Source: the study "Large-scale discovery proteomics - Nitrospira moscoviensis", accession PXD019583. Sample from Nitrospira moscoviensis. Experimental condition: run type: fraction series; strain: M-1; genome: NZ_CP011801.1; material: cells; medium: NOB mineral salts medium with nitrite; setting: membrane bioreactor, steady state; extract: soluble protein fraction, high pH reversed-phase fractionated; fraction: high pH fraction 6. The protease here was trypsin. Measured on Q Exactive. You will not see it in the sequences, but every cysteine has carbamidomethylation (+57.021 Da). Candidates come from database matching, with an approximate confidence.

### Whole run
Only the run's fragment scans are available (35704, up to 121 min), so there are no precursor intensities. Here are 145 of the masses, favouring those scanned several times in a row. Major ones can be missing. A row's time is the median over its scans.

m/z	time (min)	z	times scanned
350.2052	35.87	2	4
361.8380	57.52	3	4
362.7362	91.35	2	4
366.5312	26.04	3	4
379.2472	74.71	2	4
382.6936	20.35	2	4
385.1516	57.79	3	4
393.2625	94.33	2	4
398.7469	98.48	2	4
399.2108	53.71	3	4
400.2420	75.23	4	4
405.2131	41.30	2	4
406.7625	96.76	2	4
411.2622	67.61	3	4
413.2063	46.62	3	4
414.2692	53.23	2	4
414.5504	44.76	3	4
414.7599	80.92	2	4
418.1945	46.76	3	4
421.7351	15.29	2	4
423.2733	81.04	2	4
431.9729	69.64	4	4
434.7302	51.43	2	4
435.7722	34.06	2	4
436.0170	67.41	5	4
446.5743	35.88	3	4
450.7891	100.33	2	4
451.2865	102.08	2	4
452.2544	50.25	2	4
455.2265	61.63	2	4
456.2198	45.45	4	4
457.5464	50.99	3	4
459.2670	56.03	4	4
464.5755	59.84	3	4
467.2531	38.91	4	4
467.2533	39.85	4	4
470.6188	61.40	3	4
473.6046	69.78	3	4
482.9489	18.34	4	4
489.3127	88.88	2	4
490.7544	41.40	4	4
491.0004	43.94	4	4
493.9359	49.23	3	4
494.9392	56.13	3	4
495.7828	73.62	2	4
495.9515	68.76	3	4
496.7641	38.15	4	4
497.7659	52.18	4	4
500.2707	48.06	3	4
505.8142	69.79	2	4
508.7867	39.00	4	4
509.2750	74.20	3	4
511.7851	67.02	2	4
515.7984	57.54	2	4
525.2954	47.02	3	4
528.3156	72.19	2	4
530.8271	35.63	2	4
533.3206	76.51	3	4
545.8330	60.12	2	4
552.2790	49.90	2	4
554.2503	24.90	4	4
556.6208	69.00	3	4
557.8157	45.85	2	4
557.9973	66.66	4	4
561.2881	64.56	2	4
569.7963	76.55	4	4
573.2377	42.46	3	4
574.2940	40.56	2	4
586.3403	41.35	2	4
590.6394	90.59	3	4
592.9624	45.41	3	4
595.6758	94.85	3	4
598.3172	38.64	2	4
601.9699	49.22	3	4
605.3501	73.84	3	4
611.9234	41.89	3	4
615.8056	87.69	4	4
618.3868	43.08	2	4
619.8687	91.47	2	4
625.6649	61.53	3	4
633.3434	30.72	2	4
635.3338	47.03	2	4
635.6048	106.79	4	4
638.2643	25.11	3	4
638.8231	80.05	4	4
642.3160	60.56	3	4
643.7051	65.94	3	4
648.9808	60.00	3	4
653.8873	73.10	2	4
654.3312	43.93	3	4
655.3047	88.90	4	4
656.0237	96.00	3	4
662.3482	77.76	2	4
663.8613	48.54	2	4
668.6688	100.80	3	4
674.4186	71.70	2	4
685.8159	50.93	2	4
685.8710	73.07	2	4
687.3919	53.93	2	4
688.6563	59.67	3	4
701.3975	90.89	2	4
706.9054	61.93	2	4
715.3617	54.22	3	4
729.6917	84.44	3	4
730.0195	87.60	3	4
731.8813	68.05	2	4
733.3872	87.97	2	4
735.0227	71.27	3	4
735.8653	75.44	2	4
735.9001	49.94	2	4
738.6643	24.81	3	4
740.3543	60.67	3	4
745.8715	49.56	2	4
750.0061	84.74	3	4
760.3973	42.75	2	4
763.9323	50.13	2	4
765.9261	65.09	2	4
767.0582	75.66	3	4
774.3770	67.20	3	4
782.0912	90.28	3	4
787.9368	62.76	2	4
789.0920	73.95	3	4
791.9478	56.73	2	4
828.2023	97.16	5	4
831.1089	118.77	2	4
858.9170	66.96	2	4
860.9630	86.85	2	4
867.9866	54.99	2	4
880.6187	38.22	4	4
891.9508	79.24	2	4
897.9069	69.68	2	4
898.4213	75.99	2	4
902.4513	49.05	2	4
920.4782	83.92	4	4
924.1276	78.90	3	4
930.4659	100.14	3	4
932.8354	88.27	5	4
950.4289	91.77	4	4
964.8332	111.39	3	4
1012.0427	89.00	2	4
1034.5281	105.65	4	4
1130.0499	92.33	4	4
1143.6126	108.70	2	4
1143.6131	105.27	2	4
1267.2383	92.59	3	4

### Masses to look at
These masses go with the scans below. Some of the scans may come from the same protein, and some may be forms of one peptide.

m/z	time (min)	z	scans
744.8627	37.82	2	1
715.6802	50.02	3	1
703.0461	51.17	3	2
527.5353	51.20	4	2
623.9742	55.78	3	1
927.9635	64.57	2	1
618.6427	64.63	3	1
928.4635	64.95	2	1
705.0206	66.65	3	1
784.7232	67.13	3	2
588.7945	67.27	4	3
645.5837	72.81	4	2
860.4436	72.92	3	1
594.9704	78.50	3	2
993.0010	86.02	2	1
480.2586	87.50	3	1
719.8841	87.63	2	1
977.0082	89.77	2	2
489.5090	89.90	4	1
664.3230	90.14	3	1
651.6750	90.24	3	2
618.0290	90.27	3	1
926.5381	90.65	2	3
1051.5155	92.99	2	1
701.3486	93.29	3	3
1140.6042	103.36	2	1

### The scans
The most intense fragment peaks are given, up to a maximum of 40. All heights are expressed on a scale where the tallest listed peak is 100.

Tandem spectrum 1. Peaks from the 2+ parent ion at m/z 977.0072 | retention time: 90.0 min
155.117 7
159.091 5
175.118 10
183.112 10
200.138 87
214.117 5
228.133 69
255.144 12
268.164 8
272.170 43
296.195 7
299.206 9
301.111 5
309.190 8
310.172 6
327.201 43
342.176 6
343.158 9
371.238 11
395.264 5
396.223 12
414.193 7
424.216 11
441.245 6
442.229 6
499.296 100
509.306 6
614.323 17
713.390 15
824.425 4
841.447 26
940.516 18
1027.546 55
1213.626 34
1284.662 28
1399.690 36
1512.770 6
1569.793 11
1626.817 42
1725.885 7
Peak assignments: y1 = 175.118, y2 = 272.170, y3 = 371.238, y5 = 499.296, y6 = 614.323, y7 = 713.390, y8 = 841.447, y9 = 940.516, y10 = 1027.546, y11 = 1213.626, y12 = 1284.662, y13 = 1399.690, y14 = 1512.770, y15 = 1569.793, y16 = 1626.817, y17 = 1725.885, b2 = 228.133, b3 = 327.201, b5 = 441.245, y2-NH3 = 255.144, y8-NH3 = 824.425, b3-H2O = 309.190, b3-NH3 = 310.172, b5-NH3 = 424.216, a2 = 200.138, a3 = 299.206, internal-VGG = 214.117, internal-AVP = 268.164, internal-QVD = 343.158, internal-VQVD = 442.229, immonium W = 159.091
Proposed peptide: NLVGGIDAWSVQVDGAVPR, probability 99%
Source protein: Putative Thiosulfate sulfurtransferase GlpE (NITMOv2_4164, A0A0K2GI61)

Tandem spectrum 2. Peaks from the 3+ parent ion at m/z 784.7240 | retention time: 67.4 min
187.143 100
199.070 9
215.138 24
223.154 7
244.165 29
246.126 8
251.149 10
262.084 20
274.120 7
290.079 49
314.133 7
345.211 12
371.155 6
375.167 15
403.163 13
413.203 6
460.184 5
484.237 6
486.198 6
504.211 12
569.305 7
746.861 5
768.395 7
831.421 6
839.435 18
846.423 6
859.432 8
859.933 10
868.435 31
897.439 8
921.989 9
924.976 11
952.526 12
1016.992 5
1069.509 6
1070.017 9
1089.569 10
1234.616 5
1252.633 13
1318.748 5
Peak assignments: y2 = 244.165, y3 = 345.211, y5 = 569.305, y7 = 768.395, y8 = 839.435, y9 = 952.526, y10 = 1089.569, y11 = 1252.633, y16^2+ = 868.435, y17^2+ = 924.976, y19^2+ = 1069.509, b2 = 215.138, b3 = 375.167, b4 = 504.211, y11-H2O = 1234.616, y15-NH3^2+ = 831.421, y16-H2O^2+ = 859.432, y16-NH3^2+ = 859.933, b4-H2O = 486.198, a2 = 187.143, internal-HL-CO = 223.154, internal-IC-CO = 246.126, internal-HL = 251.149, internal-CE-CO = 262.084, internal-IC = 274.120, internal-CE = 290.079, internal-PSE = 314.133, internal-GPSE = 371.155, internal-ICE = 403.163, internal-CEIG = 460.184, y19^2+ 13C = 1070.017
Proposed peptide: TICEIGPSEIYHLAAQSHTPK, probability 99%
Source protein: GDP-mannose 4,6-dehydratase (MUR, A0A0K2GG12)

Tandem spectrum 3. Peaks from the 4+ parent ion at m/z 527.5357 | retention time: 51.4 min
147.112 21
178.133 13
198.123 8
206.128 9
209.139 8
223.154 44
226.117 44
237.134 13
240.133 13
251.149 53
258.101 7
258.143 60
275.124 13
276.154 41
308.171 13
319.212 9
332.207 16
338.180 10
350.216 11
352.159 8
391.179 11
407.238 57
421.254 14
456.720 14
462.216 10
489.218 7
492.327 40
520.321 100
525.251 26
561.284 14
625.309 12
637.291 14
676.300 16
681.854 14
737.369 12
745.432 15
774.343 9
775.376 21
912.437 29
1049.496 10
Peak assignments: y1 = 147.112, y2 = 276.154, y3 = 391.179, y4 = 462.216, y5 = 561.284, y7 = 775.376, y8 = 912.437, y8^2+ = 456.720, y9 = 1049.496, y9^2+ = 525.251, y11^2+ = 625.309, y12^2+ = 681.854, b2 = 251.149, b3 = 350.216, b4 = 407.238, b5 = 520.321, b7 = 745.432, y2-H2O = 258.143, y13-NH3^2+ = 737.369, b3-H2O = 332.207, a2 = 223.154, a5 = 492.327, internal-PQ-CO = 198.123, internal-VH-CO = 209.139, internal-PQ = 226.117, internal-VH = 237.134, internal-HH = 275.124, internal-TVH = 338.180, internal-HVD = 352.159, internal-HHVD = 489.218
Proposed peptide: HLVGLPQLTVHHVDVADEK, probability 99%
Source protein: GDP-mannose 4,6-dehydratase (MUR, A0A0K2GG12)

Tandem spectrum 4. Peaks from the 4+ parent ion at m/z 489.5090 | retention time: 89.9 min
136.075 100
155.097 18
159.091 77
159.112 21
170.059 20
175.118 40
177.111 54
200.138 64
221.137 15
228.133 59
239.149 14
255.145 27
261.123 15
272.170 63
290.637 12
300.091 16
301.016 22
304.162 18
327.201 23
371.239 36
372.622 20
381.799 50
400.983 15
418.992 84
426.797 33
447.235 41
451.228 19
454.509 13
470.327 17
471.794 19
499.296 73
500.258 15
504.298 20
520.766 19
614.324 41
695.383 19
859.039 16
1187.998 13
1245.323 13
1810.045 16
Peak assignments: y1 = 175.118, y2 = 272.170, y3 = 371.239, y5 = 499.296, y6 = 614.324, b2 = 228.133, b3 = 327.201, y2-NH3 = 255.145, y7-H2O = 695.383, a2 = 200.138, immonium W = 159.091
Proposed peptide: NLVGGIDAWSVQVDGAVPR picked at isotope +2, probability 90%
Source protein: Putative Thiosulfate sulfurtransferase GlpE (NITMOv2_4164, A0A0K2GI61)

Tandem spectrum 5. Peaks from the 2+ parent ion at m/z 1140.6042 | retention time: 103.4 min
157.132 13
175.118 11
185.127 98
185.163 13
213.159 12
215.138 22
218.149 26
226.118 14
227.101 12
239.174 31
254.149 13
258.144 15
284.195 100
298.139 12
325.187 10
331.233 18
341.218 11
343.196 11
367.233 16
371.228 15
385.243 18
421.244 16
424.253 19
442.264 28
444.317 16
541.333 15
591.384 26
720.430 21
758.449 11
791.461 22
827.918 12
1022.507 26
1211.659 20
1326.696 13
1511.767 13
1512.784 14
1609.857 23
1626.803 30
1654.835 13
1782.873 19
Peak assignments: y2 = 218.149, y3 = 331.233, y4 = 444.317, y5 = 591.384, y6 = 720.430, y7 = 791.461, y11 = 1211.659, y12 = 1326.696, y14 = 1511.767, y15 = 1626.803, y17 = 1782.873, b2 = 185.127, b3 = 284.195, a2 = 157.132, internal-VI-CO = 185.163, internal-VI = 213.159, internal-IT = 215.138, internal-TGV = 258.144, internal-VITG = 371.228, internal-AVIT = 385.243
Proposed peptide: IAVITGVN[Deamidated]GQDGSYLAEFLLAK, probability 99%
Source protein: GDP-mannose 4,6-dehydratase (MUR, A0A0K2GG12)

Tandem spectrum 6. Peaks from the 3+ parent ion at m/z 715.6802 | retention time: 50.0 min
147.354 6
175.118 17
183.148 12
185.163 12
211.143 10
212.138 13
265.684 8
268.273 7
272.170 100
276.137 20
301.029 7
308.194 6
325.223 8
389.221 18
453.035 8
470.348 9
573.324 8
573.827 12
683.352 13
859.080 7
Peak assignments: y1 = 175.118, y2 = 272.170, b2 = 276.137, b3 = 389.221, b2-CH4SO = 212.138, b3-CH4SO = 325.223, internal-LP-CO = 183.148, internal-LP = 211.143
Proposed peptide: M[Oxidation]KLPIFLDNHSTTPM[Oxidation]DPR, probability 60%
Source protein: Cysteine desulfurase IscS (iscS, A0A0K2GIC1), if the peptide is right

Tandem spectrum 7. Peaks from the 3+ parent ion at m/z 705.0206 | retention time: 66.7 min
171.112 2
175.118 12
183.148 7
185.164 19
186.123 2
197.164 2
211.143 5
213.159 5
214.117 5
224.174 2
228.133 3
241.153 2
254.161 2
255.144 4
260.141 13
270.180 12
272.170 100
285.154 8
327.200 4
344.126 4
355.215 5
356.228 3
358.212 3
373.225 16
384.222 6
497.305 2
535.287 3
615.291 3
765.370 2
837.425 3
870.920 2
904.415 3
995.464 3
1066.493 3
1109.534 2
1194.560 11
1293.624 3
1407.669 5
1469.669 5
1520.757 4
Peak assignments: y1 = 175.118, y2 = 272.170, y5 = 615.291, y8 = 904.415, y15^2+ = 870.920, b2 = 260.141, b3 = 373.225, y2-H2O = 254.161, y2-NH3 = 255.144, b3-H2O = 355.215, internal-LP-CO = 183.148, internal-LP = 211.143, internal-PMD = 344.126, internal-PIF = 358.212
Proposed peptide: MKLPIFLDNHSTTPMDPR, probability 90%
Source protein: Cysteine desulfurase IscS (iscS, A0A0K2GIC1)

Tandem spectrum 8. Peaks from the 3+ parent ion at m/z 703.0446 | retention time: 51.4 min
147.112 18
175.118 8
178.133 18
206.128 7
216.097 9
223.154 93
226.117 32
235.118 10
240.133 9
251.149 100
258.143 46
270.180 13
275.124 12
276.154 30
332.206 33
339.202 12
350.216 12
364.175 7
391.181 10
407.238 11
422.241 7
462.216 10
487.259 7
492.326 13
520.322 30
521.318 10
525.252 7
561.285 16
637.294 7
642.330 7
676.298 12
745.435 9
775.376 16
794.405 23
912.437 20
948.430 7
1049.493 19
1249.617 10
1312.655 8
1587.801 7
The same neutral mass as scan 3, at another charge and at about the same time. The peaks in common include scan 3's y2, y3, y4, y5, y7, y8, y9 and y9^2+.
Peak assignments: y1 = 147.112, y2 = 276.154, y3 = 391.181, y4 = 462.216, y5 = 561.285, y7 = 775.376, y8 = 912.437, y9 = 1049.493, y9^2+ = 525.252, y11 = 1249.617, y14 = 1587.801, y14^2+ = 794.405, b2 = 251.149, b3 = 350.216, b4 = 407.238, b5 = 520.322, b7 = 745.435, y2-H2O = 258.143, b3-H2O = 332.206, a2 = 223.154, a5 = 492.326, internal-PQ = 226.117, internal-LVG = 270.180, internal-HH = 275.124, internal-LPQ = 339.202
Proposed peptide: HLVGLPQLTVHHVDVADEK, probability 99%
Source protein: GDP-mannose 4,6-dehydratase (MUR, A0A0K2GG12)

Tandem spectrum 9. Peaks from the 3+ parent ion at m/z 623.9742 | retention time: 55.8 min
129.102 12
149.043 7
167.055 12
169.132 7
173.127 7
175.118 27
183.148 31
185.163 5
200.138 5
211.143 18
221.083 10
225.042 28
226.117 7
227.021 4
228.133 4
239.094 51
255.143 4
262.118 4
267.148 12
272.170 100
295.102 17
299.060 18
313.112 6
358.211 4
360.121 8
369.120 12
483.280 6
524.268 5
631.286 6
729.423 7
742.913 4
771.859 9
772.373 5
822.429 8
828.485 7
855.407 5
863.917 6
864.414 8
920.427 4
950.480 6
Peak assignments: y1 = 175.118, y2 = 272.170, y5 = 631.286, b2 = 211.143, y2-NH3 = 255.143, a2 = 183.148, internal-PIF = 358.211, internal-PM[Oxidation]D = 360.121
Proposed peptide: LPIFLDNHSTTPM[Oxidation]DPR, probability 90%
Source protein: Cysteine desulfurase IscS (iscS, A0A0K2GIC1)

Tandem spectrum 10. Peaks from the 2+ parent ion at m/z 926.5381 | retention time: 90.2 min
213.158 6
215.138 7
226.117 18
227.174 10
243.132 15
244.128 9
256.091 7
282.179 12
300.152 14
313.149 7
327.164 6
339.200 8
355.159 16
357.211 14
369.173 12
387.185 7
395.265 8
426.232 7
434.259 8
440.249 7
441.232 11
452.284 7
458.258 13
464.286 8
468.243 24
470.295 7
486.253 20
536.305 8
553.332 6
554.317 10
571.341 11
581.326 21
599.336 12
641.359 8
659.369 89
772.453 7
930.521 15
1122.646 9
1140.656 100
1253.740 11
Peak assignments: y4 = 434.259, y6 = 659.369, y7 = 772.453, y9 = 930.521, y11 = 1140.656, y12 = 1253.740, b2 = 243.132, b3 = 300.152, b4 = 387.185, b5 = 486.253, b6 = 599.336, y6-H2O = 641.359, y11-H2O = 1122.646, b4-H2O = 369.173, b5-H2O = 468.243, b6-H2O = 581.326, a2 = 215.138, a5 = 458.258, a6 = 571.341, internal-VL = 213.158, internal-PQ = 226.117, internal-LI = 227.174, internal-GSV = 244.128, internal-PQS = 313.149, internal-LPQ = 339.200, internal-GSVL = 357.211, internal-LPQS = 426.232, internal-TLPQ = 440.249
Proposed peptide: LEGSVLIPLGTLPQSLSK, probability 99%
Source protein: Putative Thiosulfate sulfurtransferase GlpE (NITMOv2_4164, A0A0K2GI61)

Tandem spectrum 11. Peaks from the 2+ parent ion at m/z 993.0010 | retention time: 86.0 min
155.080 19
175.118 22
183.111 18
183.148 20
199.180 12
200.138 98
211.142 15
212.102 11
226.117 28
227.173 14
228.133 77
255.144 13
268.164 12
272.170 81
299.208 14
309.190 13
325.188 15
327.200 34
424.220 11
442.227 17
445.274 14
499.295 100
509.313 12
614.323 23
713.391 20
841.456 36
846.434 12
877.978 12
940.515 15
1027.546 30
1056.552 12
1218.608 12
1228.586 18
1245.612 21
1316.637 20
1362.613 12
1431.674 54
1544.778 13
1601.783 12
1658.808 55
Against scan 1, the neutral mass is about 31.99 Da heavier. Shared peaks include scan 1's y1, y2, y5, y6, y7, y8, y9 and y10. Moved by the same mass: that scan's y11 to 1245.612, y13 to 1431.674, y15 to 1601.783, y16 to 1658.808.
Peak assignments: y1 = 175.118, y2 = 272.170, y5 = 499.295, y6 = 614.323, y7 = 713.391, y8 = 841.456, y9 = 940.515, y10 = 1027.546, y11 = 1245.612, y13 = 1431.674, y15 = 1601.783, y16 = 1658.808, b2 = 228.133, b3 = 327.200, y2-NH3 = 255.144, y11-NH3 = 1228.586, b3-H2O = 309.190, b5-NH3 = 424.220, a2 = 200.138, a3 = 299.208, internal-AVP = 268.164, internal-GAVP = 325.188, internal-VQVD = 442.227
Proposed peptide: NLVGGIDAW[Dioxidation]SVQVDGAVPR, probability 90%
Source protein: Putative Thiosulfate sulfurtransferase GlpE (NITMOv2_4164, A0A0K2GI61)

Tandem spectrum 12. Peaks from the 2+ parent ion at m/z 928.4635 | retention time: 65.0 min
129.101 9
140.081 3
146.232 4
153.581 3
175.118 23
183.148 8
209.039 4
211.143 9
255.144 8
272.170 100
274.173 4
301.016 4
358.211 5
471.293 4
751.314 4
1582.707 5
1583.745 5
Peak assignments: y1 = 175.118, y2 = 272.170, b2 = 211.143, b4 = 471.293, y2-NH3 = 255.144, a2 = 183.148, internal-PIF = 358.211
Proposed peptide: LPIFLDNHSTTPMDPR picked at isotope +2, probability 85%
Source protein: Cysteine desulfurase IscS (iscS, A0A0K2GIC1)

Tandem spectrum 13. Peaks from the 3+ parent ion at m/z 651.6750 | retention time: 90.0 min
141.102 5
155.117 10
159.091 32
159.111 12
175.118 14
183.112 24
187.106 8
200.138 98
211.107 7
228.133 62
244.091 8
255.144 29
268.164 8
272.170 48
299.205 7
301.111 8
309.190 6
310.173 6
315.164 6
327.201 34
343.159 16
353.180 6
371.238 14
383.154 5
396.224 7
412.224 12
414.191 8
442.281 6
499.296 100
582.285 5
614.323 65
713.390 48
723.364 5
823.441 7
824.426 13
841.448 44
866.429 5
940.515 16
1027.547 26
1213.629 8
The same neutral mass as scan 1, at another charge and at about the same time. Shared peaks include that scan's y3, y5, y6, y7, y8, y9, y10 and y11.
Peak assignments: y1 = 175.118, y2 = 272.170, y3 = 371.238, y5 = 499.296, y6 = 614.323, y7 = 713.390, y8 = 841.448, y9 = 940.515, y10 = 1027.547, y11 = 1213.629, b2 = 228.133, b3 = 327.201, y2-NH3 = 255.144, y8-H2O = 823.441, y8-NH3 = 824.426, y8-H2O^2+ = 412.224, b2-NH3 = 211.107, b3-H2O = 309.190, b3-NH3 = 310.173, b8-NH3 = 723.364, a2 = 200.138, a3 = 299.205, internal-SV-CO = 159.111, internal-SV = 187.106, internal-DGA = 244.091, internal-AVP = 268.164, internal-SVQ = 315.164, internal-QVD = 343.159, immonium W = 159.091
Proposed peptide: NLVGGIDAWSVQVDGAVPR, probability 99%
Source protein: Putative Thiosulfate sulfurtransferase GlpE (NITMOv2_4164, A0A0K2GI61)

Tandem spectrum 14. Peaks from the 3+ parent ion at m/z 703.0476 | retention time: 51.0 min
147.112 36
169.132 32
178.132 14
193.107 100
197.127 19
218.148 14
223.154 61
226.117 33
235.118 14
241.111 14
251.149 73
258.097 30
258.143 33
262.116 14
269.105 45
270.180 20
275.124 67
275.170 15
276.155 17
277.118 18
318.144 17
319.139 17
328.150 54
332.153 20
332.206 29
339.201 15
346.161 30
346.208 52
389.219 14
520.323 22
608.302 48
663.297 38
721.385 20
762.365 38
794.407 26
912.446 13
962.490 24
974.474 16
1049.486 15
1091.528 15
The same neutral mass as scan 3, at another charge and at about the same time. Shared peaks include scan 3's b2, b5, y1, y2 and y8.
Peak assignments: y1 = 147.112, y2 = 276.155, y8 = 912.446, y14^2+ = 794.407, b2 = 251.149, b5 = 520.323, y2-H2O = 258.143, b3-H2O = 332.206, a2 = 223.154, internal-LVG = 270.180, internal-LPQ = 339.201
Proposed peptide: HLVGLPQLTVHHVDVADEK, probability 90%
Source protein: GDP-mannose 4,6-dehydratase (MUR, A0A0K2GG12)

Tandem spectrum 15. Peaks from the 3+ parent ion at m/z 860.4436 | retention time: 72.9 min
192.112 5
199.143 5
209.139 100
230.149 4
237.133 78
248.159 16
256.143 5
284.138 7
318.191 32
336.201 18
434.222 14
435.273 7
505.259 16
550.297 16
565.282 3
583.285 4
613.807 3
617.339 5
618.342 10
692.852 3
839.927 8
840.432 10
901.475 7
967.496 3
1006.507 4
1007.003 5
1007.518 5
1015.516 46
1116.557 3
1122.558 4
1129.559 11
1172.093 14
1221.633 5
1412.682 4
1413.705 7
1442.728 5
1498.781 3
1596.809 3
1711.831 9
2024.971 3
Peak assignments: y2 = 248.159, y4 = 434.222, y5 = 505.259, y6 = 618.342, y8 = 901.475, y9 = 1015.516, y10 = 1116.557, y13 = 1413.705, y20^2+ = 1122.558, y21^2+ = 1172.093, y22^2+ = 1221.633, b2 = 237.133, b3 = 336.201, b4 = 435.273, b5 = 550.297, b15^2+ = 839.927, y2-H2O = 230.149, y18-H2O^2+ = 1006.507, y18-NH3^2+ = 1007.003, b3-H2O = 318.191, a2 = 209.139, internal-VV = 199.143, internal-PW-CO = 256.143, internal-PW = 284.138, internal-PWLAD = 583.285, internal-PSLYR = 617.339, b15^2+ 13C = 840.432
Proposed peptide: HVVVDPSLYRPAETNPWLADATK, probability 99%
Source protein: GDP-mannose 4,6-dehydratase (MUR, A0A0K2GG12)

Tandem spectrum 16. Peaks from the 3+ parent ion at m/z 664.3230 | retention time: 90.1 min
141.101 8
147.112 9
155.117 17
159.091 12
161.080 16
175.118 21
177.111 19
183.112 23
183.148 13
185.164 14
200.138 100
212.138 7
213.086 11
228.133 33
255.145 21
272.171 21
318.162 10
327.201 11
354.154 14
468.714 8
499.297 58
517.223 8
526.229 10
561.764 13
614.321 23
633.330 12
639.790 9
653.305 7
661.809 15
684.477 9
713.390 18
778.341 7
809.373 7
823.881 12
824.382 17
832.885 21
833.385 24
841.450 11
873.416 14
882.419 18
Compared with scan 13, the neutral mass is about 37.94 Da heavier. The peaks in common include scan 13's b2, b3, y1, y2, y5, y6, y7 and y8.
Peak assignments: y1 = 175.118, y2 = 272.171, y5 = 499.297, y6 = 614.321, y7 = 713.390, y8 = 841.450, y16^2+ = 832.885, y17^2+ = 882.419, b2 = 228.133, b3 = 327.201, b8 = 778.341, y2-NH3 = 255.145, y16-H2O^2+ = 823.881, y17-H2O^2+ = 873.416, a2 = 200.138, immonium W = 159.091, y16-H2O^2+ 13C = 824.382, y16^2+ 13C = 833.385
Proposed peptide: NLVGGIDAWSVQVDGAVPR plus a calcium ion in place of two protons (+37.947 Da), site not determined, probability 90%
Source protein: Putative Thiosulfate sulfurtransferase GlpE (NITMOv2_4164, A0A0K2GI61)

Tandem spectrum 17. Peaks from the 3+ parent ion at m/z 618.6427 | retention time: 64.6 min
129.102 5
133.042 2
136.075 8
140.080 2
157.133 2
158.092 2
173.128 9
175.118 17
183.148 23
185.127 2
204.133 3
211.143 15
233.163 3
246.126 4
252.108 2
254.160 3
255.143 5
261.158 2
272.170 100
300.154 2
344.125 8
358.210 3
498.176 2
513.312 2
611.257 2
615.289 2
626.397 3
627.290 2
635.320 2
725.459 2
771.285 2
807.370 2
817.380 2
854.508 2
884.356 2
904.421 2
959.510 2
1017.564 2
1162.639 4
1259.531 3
Relative to scan 9, the neutral mass is about 15.99 Da lighter. Shared peaks include that scan's b2, y1 and y2. Moved by the same mass: scan 9's y5 to 615.289.
Peak assignments: y1 = 175.118, y2 = 272.170, y5 = 615.289, y7 = 817.380, y8 = 904.421, b2 = 211.143, y1-NH3 = 158.092, y2-H2O = 254.160, y2-NH3 = 255.143, a2 = 183.148, internal-IF-CO = 233.163, internal-NH = 252.108, internal-IF = 261.158, internal-TTP = 300.154, internal-PMD = 344.125, internal-PIF = 358.210
Proposed peptide: LPIFLDNHSTTPMDPR, probability 90%
Source protein: Cysteine desulfurase IscS (iscS, A0A0K2GIC1)

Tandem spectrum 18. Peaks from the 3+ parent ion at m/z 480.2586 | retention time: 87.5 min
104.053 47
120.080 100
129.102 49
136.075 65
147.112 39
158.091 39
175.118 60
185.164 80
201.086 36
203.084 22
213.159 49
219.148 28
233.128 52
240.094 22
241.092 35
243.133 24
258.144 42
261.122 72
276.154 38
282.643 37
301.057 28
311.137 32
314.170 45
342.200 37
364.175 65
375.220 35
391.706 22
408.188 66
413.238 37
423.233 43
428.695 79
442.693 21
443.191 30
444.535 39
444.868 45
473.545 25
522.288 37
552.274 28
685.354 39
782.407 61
Peak assignments: y1 = 147.112, y2 = 276.154, y3 = 375.220, y4 = 522.288, y5 = 685.354, y6 = 782.407, y6^2+ = 391.706, b2 = 213.159, b3 = 342.200, b4 = 413.238, y1-H2O = 129.102, y2-H2O = 258.144, a2 = 185.164, internal-EA = 201.086, internal-AM = 203.084, internal-PY-CO = 233.128, internal-LE = 243.133, internal-PY = 261.122, internal-YF = 311.137, internal-LEA = 314.170, internal-PYF = 408.188, immonium M = 104.053, immonium F = 120.080, immonium Y = 136.075
Proposed peptide: VLEAMLPYFVEK, probability 99%
Source protein: Cysteine desulfurase IscS (iscS, A0A0K2GIC1)

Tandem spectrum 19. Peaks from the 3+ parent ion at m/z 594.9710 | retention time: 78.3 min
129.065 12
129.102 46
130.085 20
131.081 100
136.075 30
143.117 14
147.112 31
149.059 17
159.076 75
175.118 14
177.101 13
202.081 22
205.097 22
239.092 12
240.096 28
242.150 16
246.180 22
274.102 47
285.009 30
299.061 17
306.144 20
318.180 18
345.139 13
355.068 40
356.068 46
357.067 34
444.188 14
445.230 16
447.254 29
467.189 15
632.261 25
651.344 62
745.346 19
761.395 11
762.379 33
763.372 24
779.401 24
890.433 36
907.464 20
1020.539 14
Peak assignments: y1 = 147.112, y2 = 246.180, y4 = 447.254, y6 = 651.344, y7 = 779.401, y8 = 907.464, y9 = 1020.539, b2 = 159.076, b3 = 274.102, b4 = 345.139, y1-H2O = 129.102, y1-NH3 = 130.085, y7-H2O = 761.395, y7-NH3 = 762.379, y8-NH3 = 890.433, y8-H2O^2+ = 445.230, b7-H2O = 632.261, b8-H2O = 745.346, a2 = 131.081, internal-GF-CO = 177.101, internal-SN = 202.081, internal-GF = 205.097, internal-LQ = 242.150, internal-TGF = 306.144, internal-GFL = 318.180
Proposed peptide: SADATGFLLQQGFSNVK, probability 99%
Source protein: Putative Thiosulfate sulfurtransferase GlpE (NITMOv2_4164, A0A0K2GI61)

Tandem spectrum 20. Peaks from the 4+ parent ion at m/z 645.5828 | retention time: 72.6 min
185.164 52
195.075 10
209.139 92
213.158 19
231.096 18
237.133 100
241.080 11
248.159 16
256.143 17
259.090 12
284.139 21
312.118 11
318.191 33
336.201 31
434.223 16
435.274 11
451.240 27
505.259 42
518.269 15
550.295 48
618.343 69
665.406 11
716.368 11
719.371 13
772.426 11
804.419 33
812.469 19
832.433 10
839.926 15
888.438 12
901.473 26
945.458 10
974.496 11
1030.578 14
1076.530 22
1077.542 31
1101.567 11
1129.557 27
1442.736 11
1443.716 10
The same neutral mass as scan 15, at another charge and at about the same time. The peaks in common include scan 15's b4, b5, b15^2+, y2, y4, y5, y6 and y8.
Peak assignments: y2 = 248.159, y4 = 434.223, y5 = 505.259, y6 = 618.343, y7 = 804.419, y8 = 901.473, y8^2+ = 451.240, b2 = 237.133, b3 = 336.201, b4 = 435.274, b5 = 550.295, b15^2+ = 839.926, b3-H2O = 318.191, b7-H2O = 716.368, a2 = 209.139, internal-ET = 231.096, internal-PW-CO = 256.143, internal-PW = 284.139
Proposed peptide: HVVVDPSLYRPAETNPWLADATK, probability 90%
Source protein: GDP-mannose 4,6-dehydratase (MUR, A0A0K2GG12)

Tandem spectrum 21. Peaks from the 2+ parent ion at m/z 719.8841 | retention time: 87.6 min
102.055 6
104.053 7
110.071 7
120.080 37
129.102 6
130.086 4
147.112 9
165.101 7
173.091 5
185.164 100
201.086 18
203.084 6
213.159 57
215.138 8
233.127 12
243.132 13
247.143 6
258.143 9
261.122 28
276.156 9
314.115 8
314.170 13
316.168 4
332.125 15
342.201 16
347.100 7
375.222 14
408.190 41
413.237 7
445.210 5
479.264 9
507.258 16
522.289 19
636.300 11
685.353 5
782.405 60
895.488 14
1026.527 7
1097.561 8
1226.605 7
Same neutral mass as scan 18, in a different charge state and at about the same time. The peaks in common include that scan's b3, b4, y1, y2, y3, y4, y5 and y6.
Peak assignments: y1 = 147.112, y2 = 276.156, y3 = 375.222, y4 = 522.289, y5 = 685.353, y6 = 782.405, y7 = 895.488, y8 = 1026.527, y9 = 1097.561, y10 = 1226.605, b2 = 213.159, b3 = 342.201, b4 = 413.237, y1-H2O = 129.102, y1-NH3 = 130.086, y2-H2O = 258.143, a2 = 185.164, internal-EA-CO = 173.091, internal-EA = 201.086, internal-AM = 203.084, internal-LE-CO = 215.138, internal-PY-CO = 233.127, internal-LE = 243.132, internal-FV = 247.143, internal-PY = 261.122, internal-EAM-H2O = 314.115, internal-LEA = 314.170, internal-AML = 316.168, internal-EAM = 332.125, internal-PYF = 408.190, internal-LEAM = 445.210, internal-PYFV = 507.258, internal-PYFVE = 636.300, immonium E = 102.055, immonium M = 104.053, immonium F = 120.080
Proposed peptide: VLEAMLPYFVEK, probability 99%
Source protein: Cysteine desulfurase IscS (iscS, A0A0K2GIC1)

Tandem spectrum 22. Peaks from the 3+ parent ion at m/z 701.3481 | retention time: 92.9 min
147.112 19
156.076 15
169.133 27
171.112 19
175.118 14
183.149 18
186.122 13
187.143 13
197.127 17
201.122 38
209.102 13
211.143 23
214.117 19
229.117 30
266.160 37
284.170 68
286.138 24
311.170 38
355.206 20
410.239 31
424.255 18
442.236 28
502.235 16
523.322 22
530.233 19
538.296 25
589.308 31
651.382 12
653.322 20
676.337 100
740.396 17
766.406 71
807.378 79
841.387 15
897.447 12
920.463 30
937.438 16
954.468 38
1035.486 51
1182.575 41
Peak assignments: y1 = 147.112, y2 = 284.170, y3 = 355.206, y4 = 442.236, y5 = 589.308, y6 = 676.337, y7 = 807.378, y8 = 920.463, y9 = 1035.486, b2 = 211.143, b4 = 424.255, b5 = 523.322, b6 = 651.382, b7 = 766.406, b8 = 897.447, b9 = 954.468, b11 = 1182.575, y2-H2O = 266.160, b9-NH3 = 937.438, a2 = 183.149, internal-PV-CO = 169.133, internal-GI = 171.112, internal-VN-CO = 186.122, internal-PV = 197.127, internal-ID-CO = 201.122, internal-AH = 209.102, internal-VN = 214.117, internal-ID = 229.117, internal-GID = 286.138, internal-PVN = 311.170, internal-PVNV = 410.239, internal-PVNVQ = 538.296, internal-PVNVQD = 653.322
Proposed peptide: IPVNVQDMGIDLMSFSAHK, probability 95%
Source protein: Cysteine desulfurase IscS (iscS, A0A0K2GIC1)

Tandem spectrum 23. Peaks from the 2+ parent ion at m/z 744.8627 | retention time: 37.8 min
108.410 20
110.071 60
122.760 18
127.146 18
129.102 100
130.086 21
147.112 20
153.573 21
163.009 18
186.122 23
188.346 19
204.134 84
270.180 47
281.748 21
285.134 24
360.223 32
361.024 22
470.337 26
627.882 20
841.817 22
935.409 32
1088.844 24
Peak assignments: y1 = 147.112, y2 = 204.134, y4 = 360.223, b3 = 270.180, y1-NH3 = 130.086, y2-H2O = 186.122, a2 = 129.102, internal-FH = 285.134, immonium H = 110.071
Proposed peptide: GVLFHCDATQGVGK, probability 90%
Source protein: Cysteine desulfurase IscS (iscS, A0A0K2GIC1)

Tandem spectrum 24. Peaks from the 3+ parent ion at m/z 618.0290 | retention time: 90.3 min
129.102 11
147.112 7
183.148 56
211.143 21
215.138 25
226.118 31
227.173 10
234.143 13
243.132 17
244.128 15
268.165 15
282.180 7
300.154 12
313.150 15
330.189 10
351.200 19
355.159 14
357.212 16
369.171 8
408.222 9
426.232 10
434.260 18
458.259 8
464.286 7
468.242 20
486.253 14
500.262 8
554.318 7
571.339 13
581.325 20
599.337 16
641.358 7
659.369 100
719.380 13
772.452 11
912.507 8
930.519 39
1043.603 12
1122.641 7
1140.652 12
Same neutral mass as scan 10, in a different charge state and at about the same time. The peaks in common include scan 10's b3, b5, b6, y4, y6, y7, y9 and y11.
Peak assignments: y1 = 147.112, y2 = 234.143, y4 = 434.260, y6 = 659.369, y6^2+ = 330.189, y7 = 772.452, y9 = 930.519, y10 = 1043.603, y11 = 1140.652, b2 = 243.132, b3 = 300.154, b5 = 486.253, b6 = 599.337, y1-H2O = 129.102, y6-H2O = 641.358, y9-H2O = 912.507, y11-H2O = 1122.641, b4-H2O = 369.171, b5-H2O = 468.242, b6-H2O = 581.325, a2 = 215.138, a5 = 458.259, a6 = 571.339, internal-IP-CO = 183.148, internal-IP = 211.143, internal-PQ = 226.118, internal-LI = 227.173, internal-GSV = 244.128, internal-PLG = 268.165, internal-PQS = 313.150, internal-GSVL = 357.212, internal-LPQS = 426.232
Proposed peptide: LEGSVLIPLGTLPQSLSK, probability 99%
Source protein: Putative Thiosulfate sulfurtransferase GlpE (NITMOv2_4164, A0A0K2GI61)

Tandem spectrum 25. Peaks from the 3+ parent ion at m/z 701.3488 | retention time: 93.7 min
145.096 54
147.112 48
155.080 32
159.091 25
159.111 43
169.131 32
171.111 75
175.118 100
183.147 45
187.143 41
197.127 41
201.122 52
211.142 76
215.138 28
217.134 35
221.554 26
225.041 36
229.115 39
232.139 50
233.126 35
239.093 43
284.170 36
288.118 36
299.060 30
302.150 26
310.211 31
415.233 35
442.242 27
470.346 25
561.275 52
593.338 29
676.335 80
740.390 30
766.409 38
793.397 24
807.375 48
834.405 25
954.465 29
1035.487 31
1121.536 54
The same precursor as scan 22. Shared peaks include scan 22's b7, b9, y1, y2, y4, y6, y7 and y9.
Peak assignments: y1 = 147.112, y2 = 284.170, y4 = 442.242, y6 = 676.335, y7 = 807.375, y9 = 1035.487, b2 = 211.142, b3 = 310.211, b7 = 766.409, b9 = 954.465, a2 = 183.147, internal-MGI = 302.150
Proposed peptide: IPVNVQDMGIDLMSFSAHK, probability 99%
Source protein: Cysteine desulfurase IscS (iscS, A0A0K2GIC1)

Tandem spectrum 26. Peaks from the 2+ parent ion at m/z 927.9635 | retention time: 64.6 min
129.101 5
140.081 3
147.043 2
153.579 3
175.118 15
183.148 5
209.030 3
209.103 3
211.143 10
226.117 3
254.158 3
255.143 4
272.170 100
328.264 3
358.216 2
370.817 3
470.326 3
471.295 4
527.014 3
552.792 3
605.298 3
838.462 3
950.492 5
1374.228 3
Peak assignments: y1 = 175.118, y2 = 272.170, b2 = 211.143, b4 = 471.295, y2-H2O = 254.158, y2-NH3 = 255.143, a2 = 183.148
Proposed peptide: LPIFLDNHSTTPMDPR picked at isotope +1, probability 90%
Source protein: Cysteine desulfurase IscS (iscS, A0A0K2GIC1)

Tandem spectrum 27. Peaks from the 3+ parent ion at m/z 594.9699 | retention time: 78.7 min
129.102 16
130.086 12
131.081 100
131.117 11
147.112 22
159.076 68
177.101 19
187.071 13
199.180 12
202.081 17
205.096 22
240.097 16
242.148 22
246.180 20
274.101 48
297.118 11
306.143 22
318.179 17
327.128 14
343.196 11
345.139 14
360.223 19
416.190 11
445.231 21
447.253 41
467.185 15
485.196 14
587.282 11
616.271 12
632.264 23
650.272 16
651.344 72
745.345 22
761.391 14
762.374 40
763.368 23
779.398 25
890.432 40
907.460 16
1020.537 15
Same precursor as scan 19 and at about the same time. Shared peaks include scan 19's b4, y1, y2, y4, y6, y7, y8 and y9.
Peak assignments: y1 = 147.112, y2 = 246.180, y3 = 360.223, y4 = 447.253, y6 = 651.344, y7 = 779.398, y8 = 907.460, y9 = 1020.537, b2 = 159.076, b3 = 274.101, b4 = 345.139, b7 = 650.272, y1-H2O = 129.102, y1-NH3 = 130.086, y3-NH3 = 343.196, y7-H2O = 761.391, y7-NH3 = 762.374, y8-NH3 = 890.432, y8-H2O^2+ = 445.231, b4-H2O = 327.128, b6-H2O = 485.196, b7-H2O = 632.264, b8-H2O = 745.345, a2 = 131.081, internal-GF-CO = 177.101, internal-AD = 187.071, internal-SN = 202.081, internal-GF = 205.096, internal-LQ = 242.148, internal-TGF = 306.143, internal-GFL = 318.179
Proposed peptide: SADATGFLLQQGFSNVK, probability 99%
Source protein: Putative Thiosulfate sulfurtransferase GlpE (NITMOv2_4164, A0A0K2GI61)

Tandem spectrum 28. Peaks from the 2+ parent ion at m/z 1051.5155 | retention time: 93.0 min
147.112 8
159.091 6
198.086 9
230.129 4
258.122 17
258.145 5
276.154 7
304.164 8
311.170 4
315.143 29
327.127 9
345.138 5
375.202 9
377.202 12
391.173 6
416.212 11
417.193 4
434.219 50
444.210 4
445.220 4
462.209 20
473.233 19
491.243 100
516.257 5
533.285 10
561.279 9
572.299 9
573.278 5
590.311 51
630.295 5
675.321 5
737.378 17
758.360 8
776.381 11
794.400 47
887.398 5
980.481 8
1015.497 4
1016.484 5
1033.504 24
Peak assignments: y1 = 147.112
Proposed peptide: IPVNVQDMGIDLMSFSAHK, probability 60%; else FGGAVTDAGRWFKYAVDNK, probability 5%
The evidence is split between these peptides.
Source protein: Cysteine desulfurase IscS (iscS, A0A0K2GIC1), if the peptide is right

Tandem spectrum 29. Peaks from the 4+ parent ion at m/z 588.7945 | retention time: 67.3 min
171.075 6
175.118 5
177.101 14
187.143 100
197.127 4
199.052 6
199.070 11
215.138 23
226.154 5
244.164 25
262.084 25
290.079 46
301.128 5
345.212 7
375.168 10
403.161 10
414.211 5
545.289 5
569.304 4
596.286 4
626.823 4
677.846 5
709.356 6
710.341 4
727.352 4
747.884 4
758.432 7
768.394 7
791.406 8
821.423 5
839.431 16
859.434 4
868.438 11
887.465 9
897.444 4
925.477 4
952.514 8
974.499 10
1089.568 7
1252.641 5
The same neutral mass as scan 2, in a different charge state and at about the same time. Shared peaks include that scan's y3, y5, y7, y8, y9, y10, y11 and y16^2+.
Peak assignments: y2 = 244.164, y3 = 345.212, y5 = 569.304, y7 = 768.394, y8 = 839.431, y9 = 952.514, y10 = 1089.568, y10^2+ = 545.289, y11 = 1252.641, y11^2+ = 626.823, y13^2+ = 747.884, y14^2+ = 791.406, y16^2+ = 868.438, b2 = 215.138, b3 = 375.168, y2-H2O = 226.154, y8-H2O = 821.423, y16-H2O^2+ = 859.434, b2-H2O = 197.127, a2 = 187.143, internal-CE-CO = 262.084, internal-CE = 290.079, internal-YH = 301.128, internal-ICE = 403.161, internal-IYH = 414.211
Proposed peptide: TICEIGPSEIYHLAAQSHTPK, probability 99%
Source protein: GDP-mannose 4,6-dehydratase (MUR, A0A0K2GG12)

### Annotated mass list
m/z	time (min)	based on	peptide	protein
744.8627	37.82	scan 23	GVLFHCDATQGVGK	iscS
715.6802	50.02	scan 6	M[Oxidation]KLPIFLDNHSTTPM[Oxidation]DPR (uncertain)	iscS, if the peptide is right
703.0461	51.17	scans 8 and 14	HLVGLPQLTVHHVDVADEK	MUR
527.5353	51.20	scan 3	HLVGLPQLTVHHVDVADEK	MUR
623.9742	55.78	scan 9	LPIFLDNHSTTPM[Oxidation]DPR	iscS
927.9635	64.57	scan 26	LPIFLDNHSTTPMDPR picked at isotope +1	iscS
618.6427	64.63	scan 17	LPIFLDNHSTTPMDPR	iscS
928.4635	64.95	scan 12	LPIFLDNHSTTPMDPR picked at isotope +2	iscS
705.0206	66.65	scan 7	MKLPIFLDNHSTTPMDPR	iscS
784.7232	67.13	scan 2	TICEIGPSEIYHLAAQSHTPK	MUR
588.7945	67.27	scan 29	TICEIGPSEIYHLAAQSHTPK	MUR
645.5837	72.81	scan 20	HVVVDPSLYRPAETNPWLADATK	MUR
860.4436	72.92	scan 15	HVVVDPSLYRPAETNPWLADATK	MUR
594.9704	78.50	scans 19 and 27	SADATGFLLQQGFSNVK	Putative Thiosulfate sulfurtransferase GlpE (A0A0K2GI61)
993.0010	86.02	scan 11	NLVGGIDAW[Dioxidation]SVQVDGAVPR	Putative Thiosulfate sulfurtransferase GlpE (A0A0K2GI61)
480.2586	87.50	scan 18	VLEAMLPYFVEK	iscS
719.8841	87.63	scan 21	VLEAMLPYFVEK	iscS
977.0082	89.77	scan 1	NLVGGIDAWSVQVDGAVPR	Putative Thiosulfate sulfurtransferase GlpE (A0A0K2GI61)
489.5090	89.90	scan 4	NLVGGIDAWSVQVDGAVPR picked at isotope +2	Putative Thiosulfate sulfurtransferase GlpE (A0A0K2GI61)
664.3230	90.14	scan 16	NLVGGIDAWSVQVDGAVPR + a calcium ion in place of two protons (+37.947 Da) (site open)	Putative Thiosulfate sulfurtransferase GlpE (A0A0K2GI61)
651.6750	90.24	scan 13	NLVGGIDAWSVQVDGAVPR	Putative Thiosulfate sulfurtransferase GlpE (A0A0K2GI61)
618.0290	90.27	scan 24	LEGSVLIPLGTLPQSLSK	Putative Thiosulfate sulfurtransferase GlpE (A0A0K2GI61)
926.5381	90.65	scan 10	LEGSVLIPLGTLPQSLSK	Putative Thiosulfate sulfurtransferase GlpE (A0A0K2GI61)
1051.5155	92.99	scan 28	IPVNVQDMGIDLMSFSAHK (uncertain)	iscS, if the peptide is right
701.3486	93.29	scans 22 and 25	IPVNVQDMGIDLMSFSAHK	iscS
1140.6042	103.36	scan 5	IAVITGVN[Deamidated]GQDGSYLAEFLLAK	MUR

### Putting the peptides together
- Scans 1, 4, 10, 11, 13, 16, 19, 24 and 27: 3 peptides of Putative Thiosulfate sulfurtransferase GlpE (NITMOv2_4164, A0A0K2GI61). These scans cover residues 36-53 and 70-105 of its 106 residues.
- Scans 2, 3, 5, 8, 14, 15, 20 and 29: 4 peptides of GDP-mannose 4,6-dehydratase (MUR, A0A0K2GG12). These scans cover residues 7-28, 54-72, 77-97 and 278-300 of its 342 residues.
- Scans 7, 9, 12, 17, 18, 21, 22, 23, 25 and 26: 5 peptides of Cysteine desulfurase IscS (iscS, A0A0K2GIC1). These scans cover residues 1-30 and 173-205 of its 405 residues. Scans 6 and 28 may belong here too.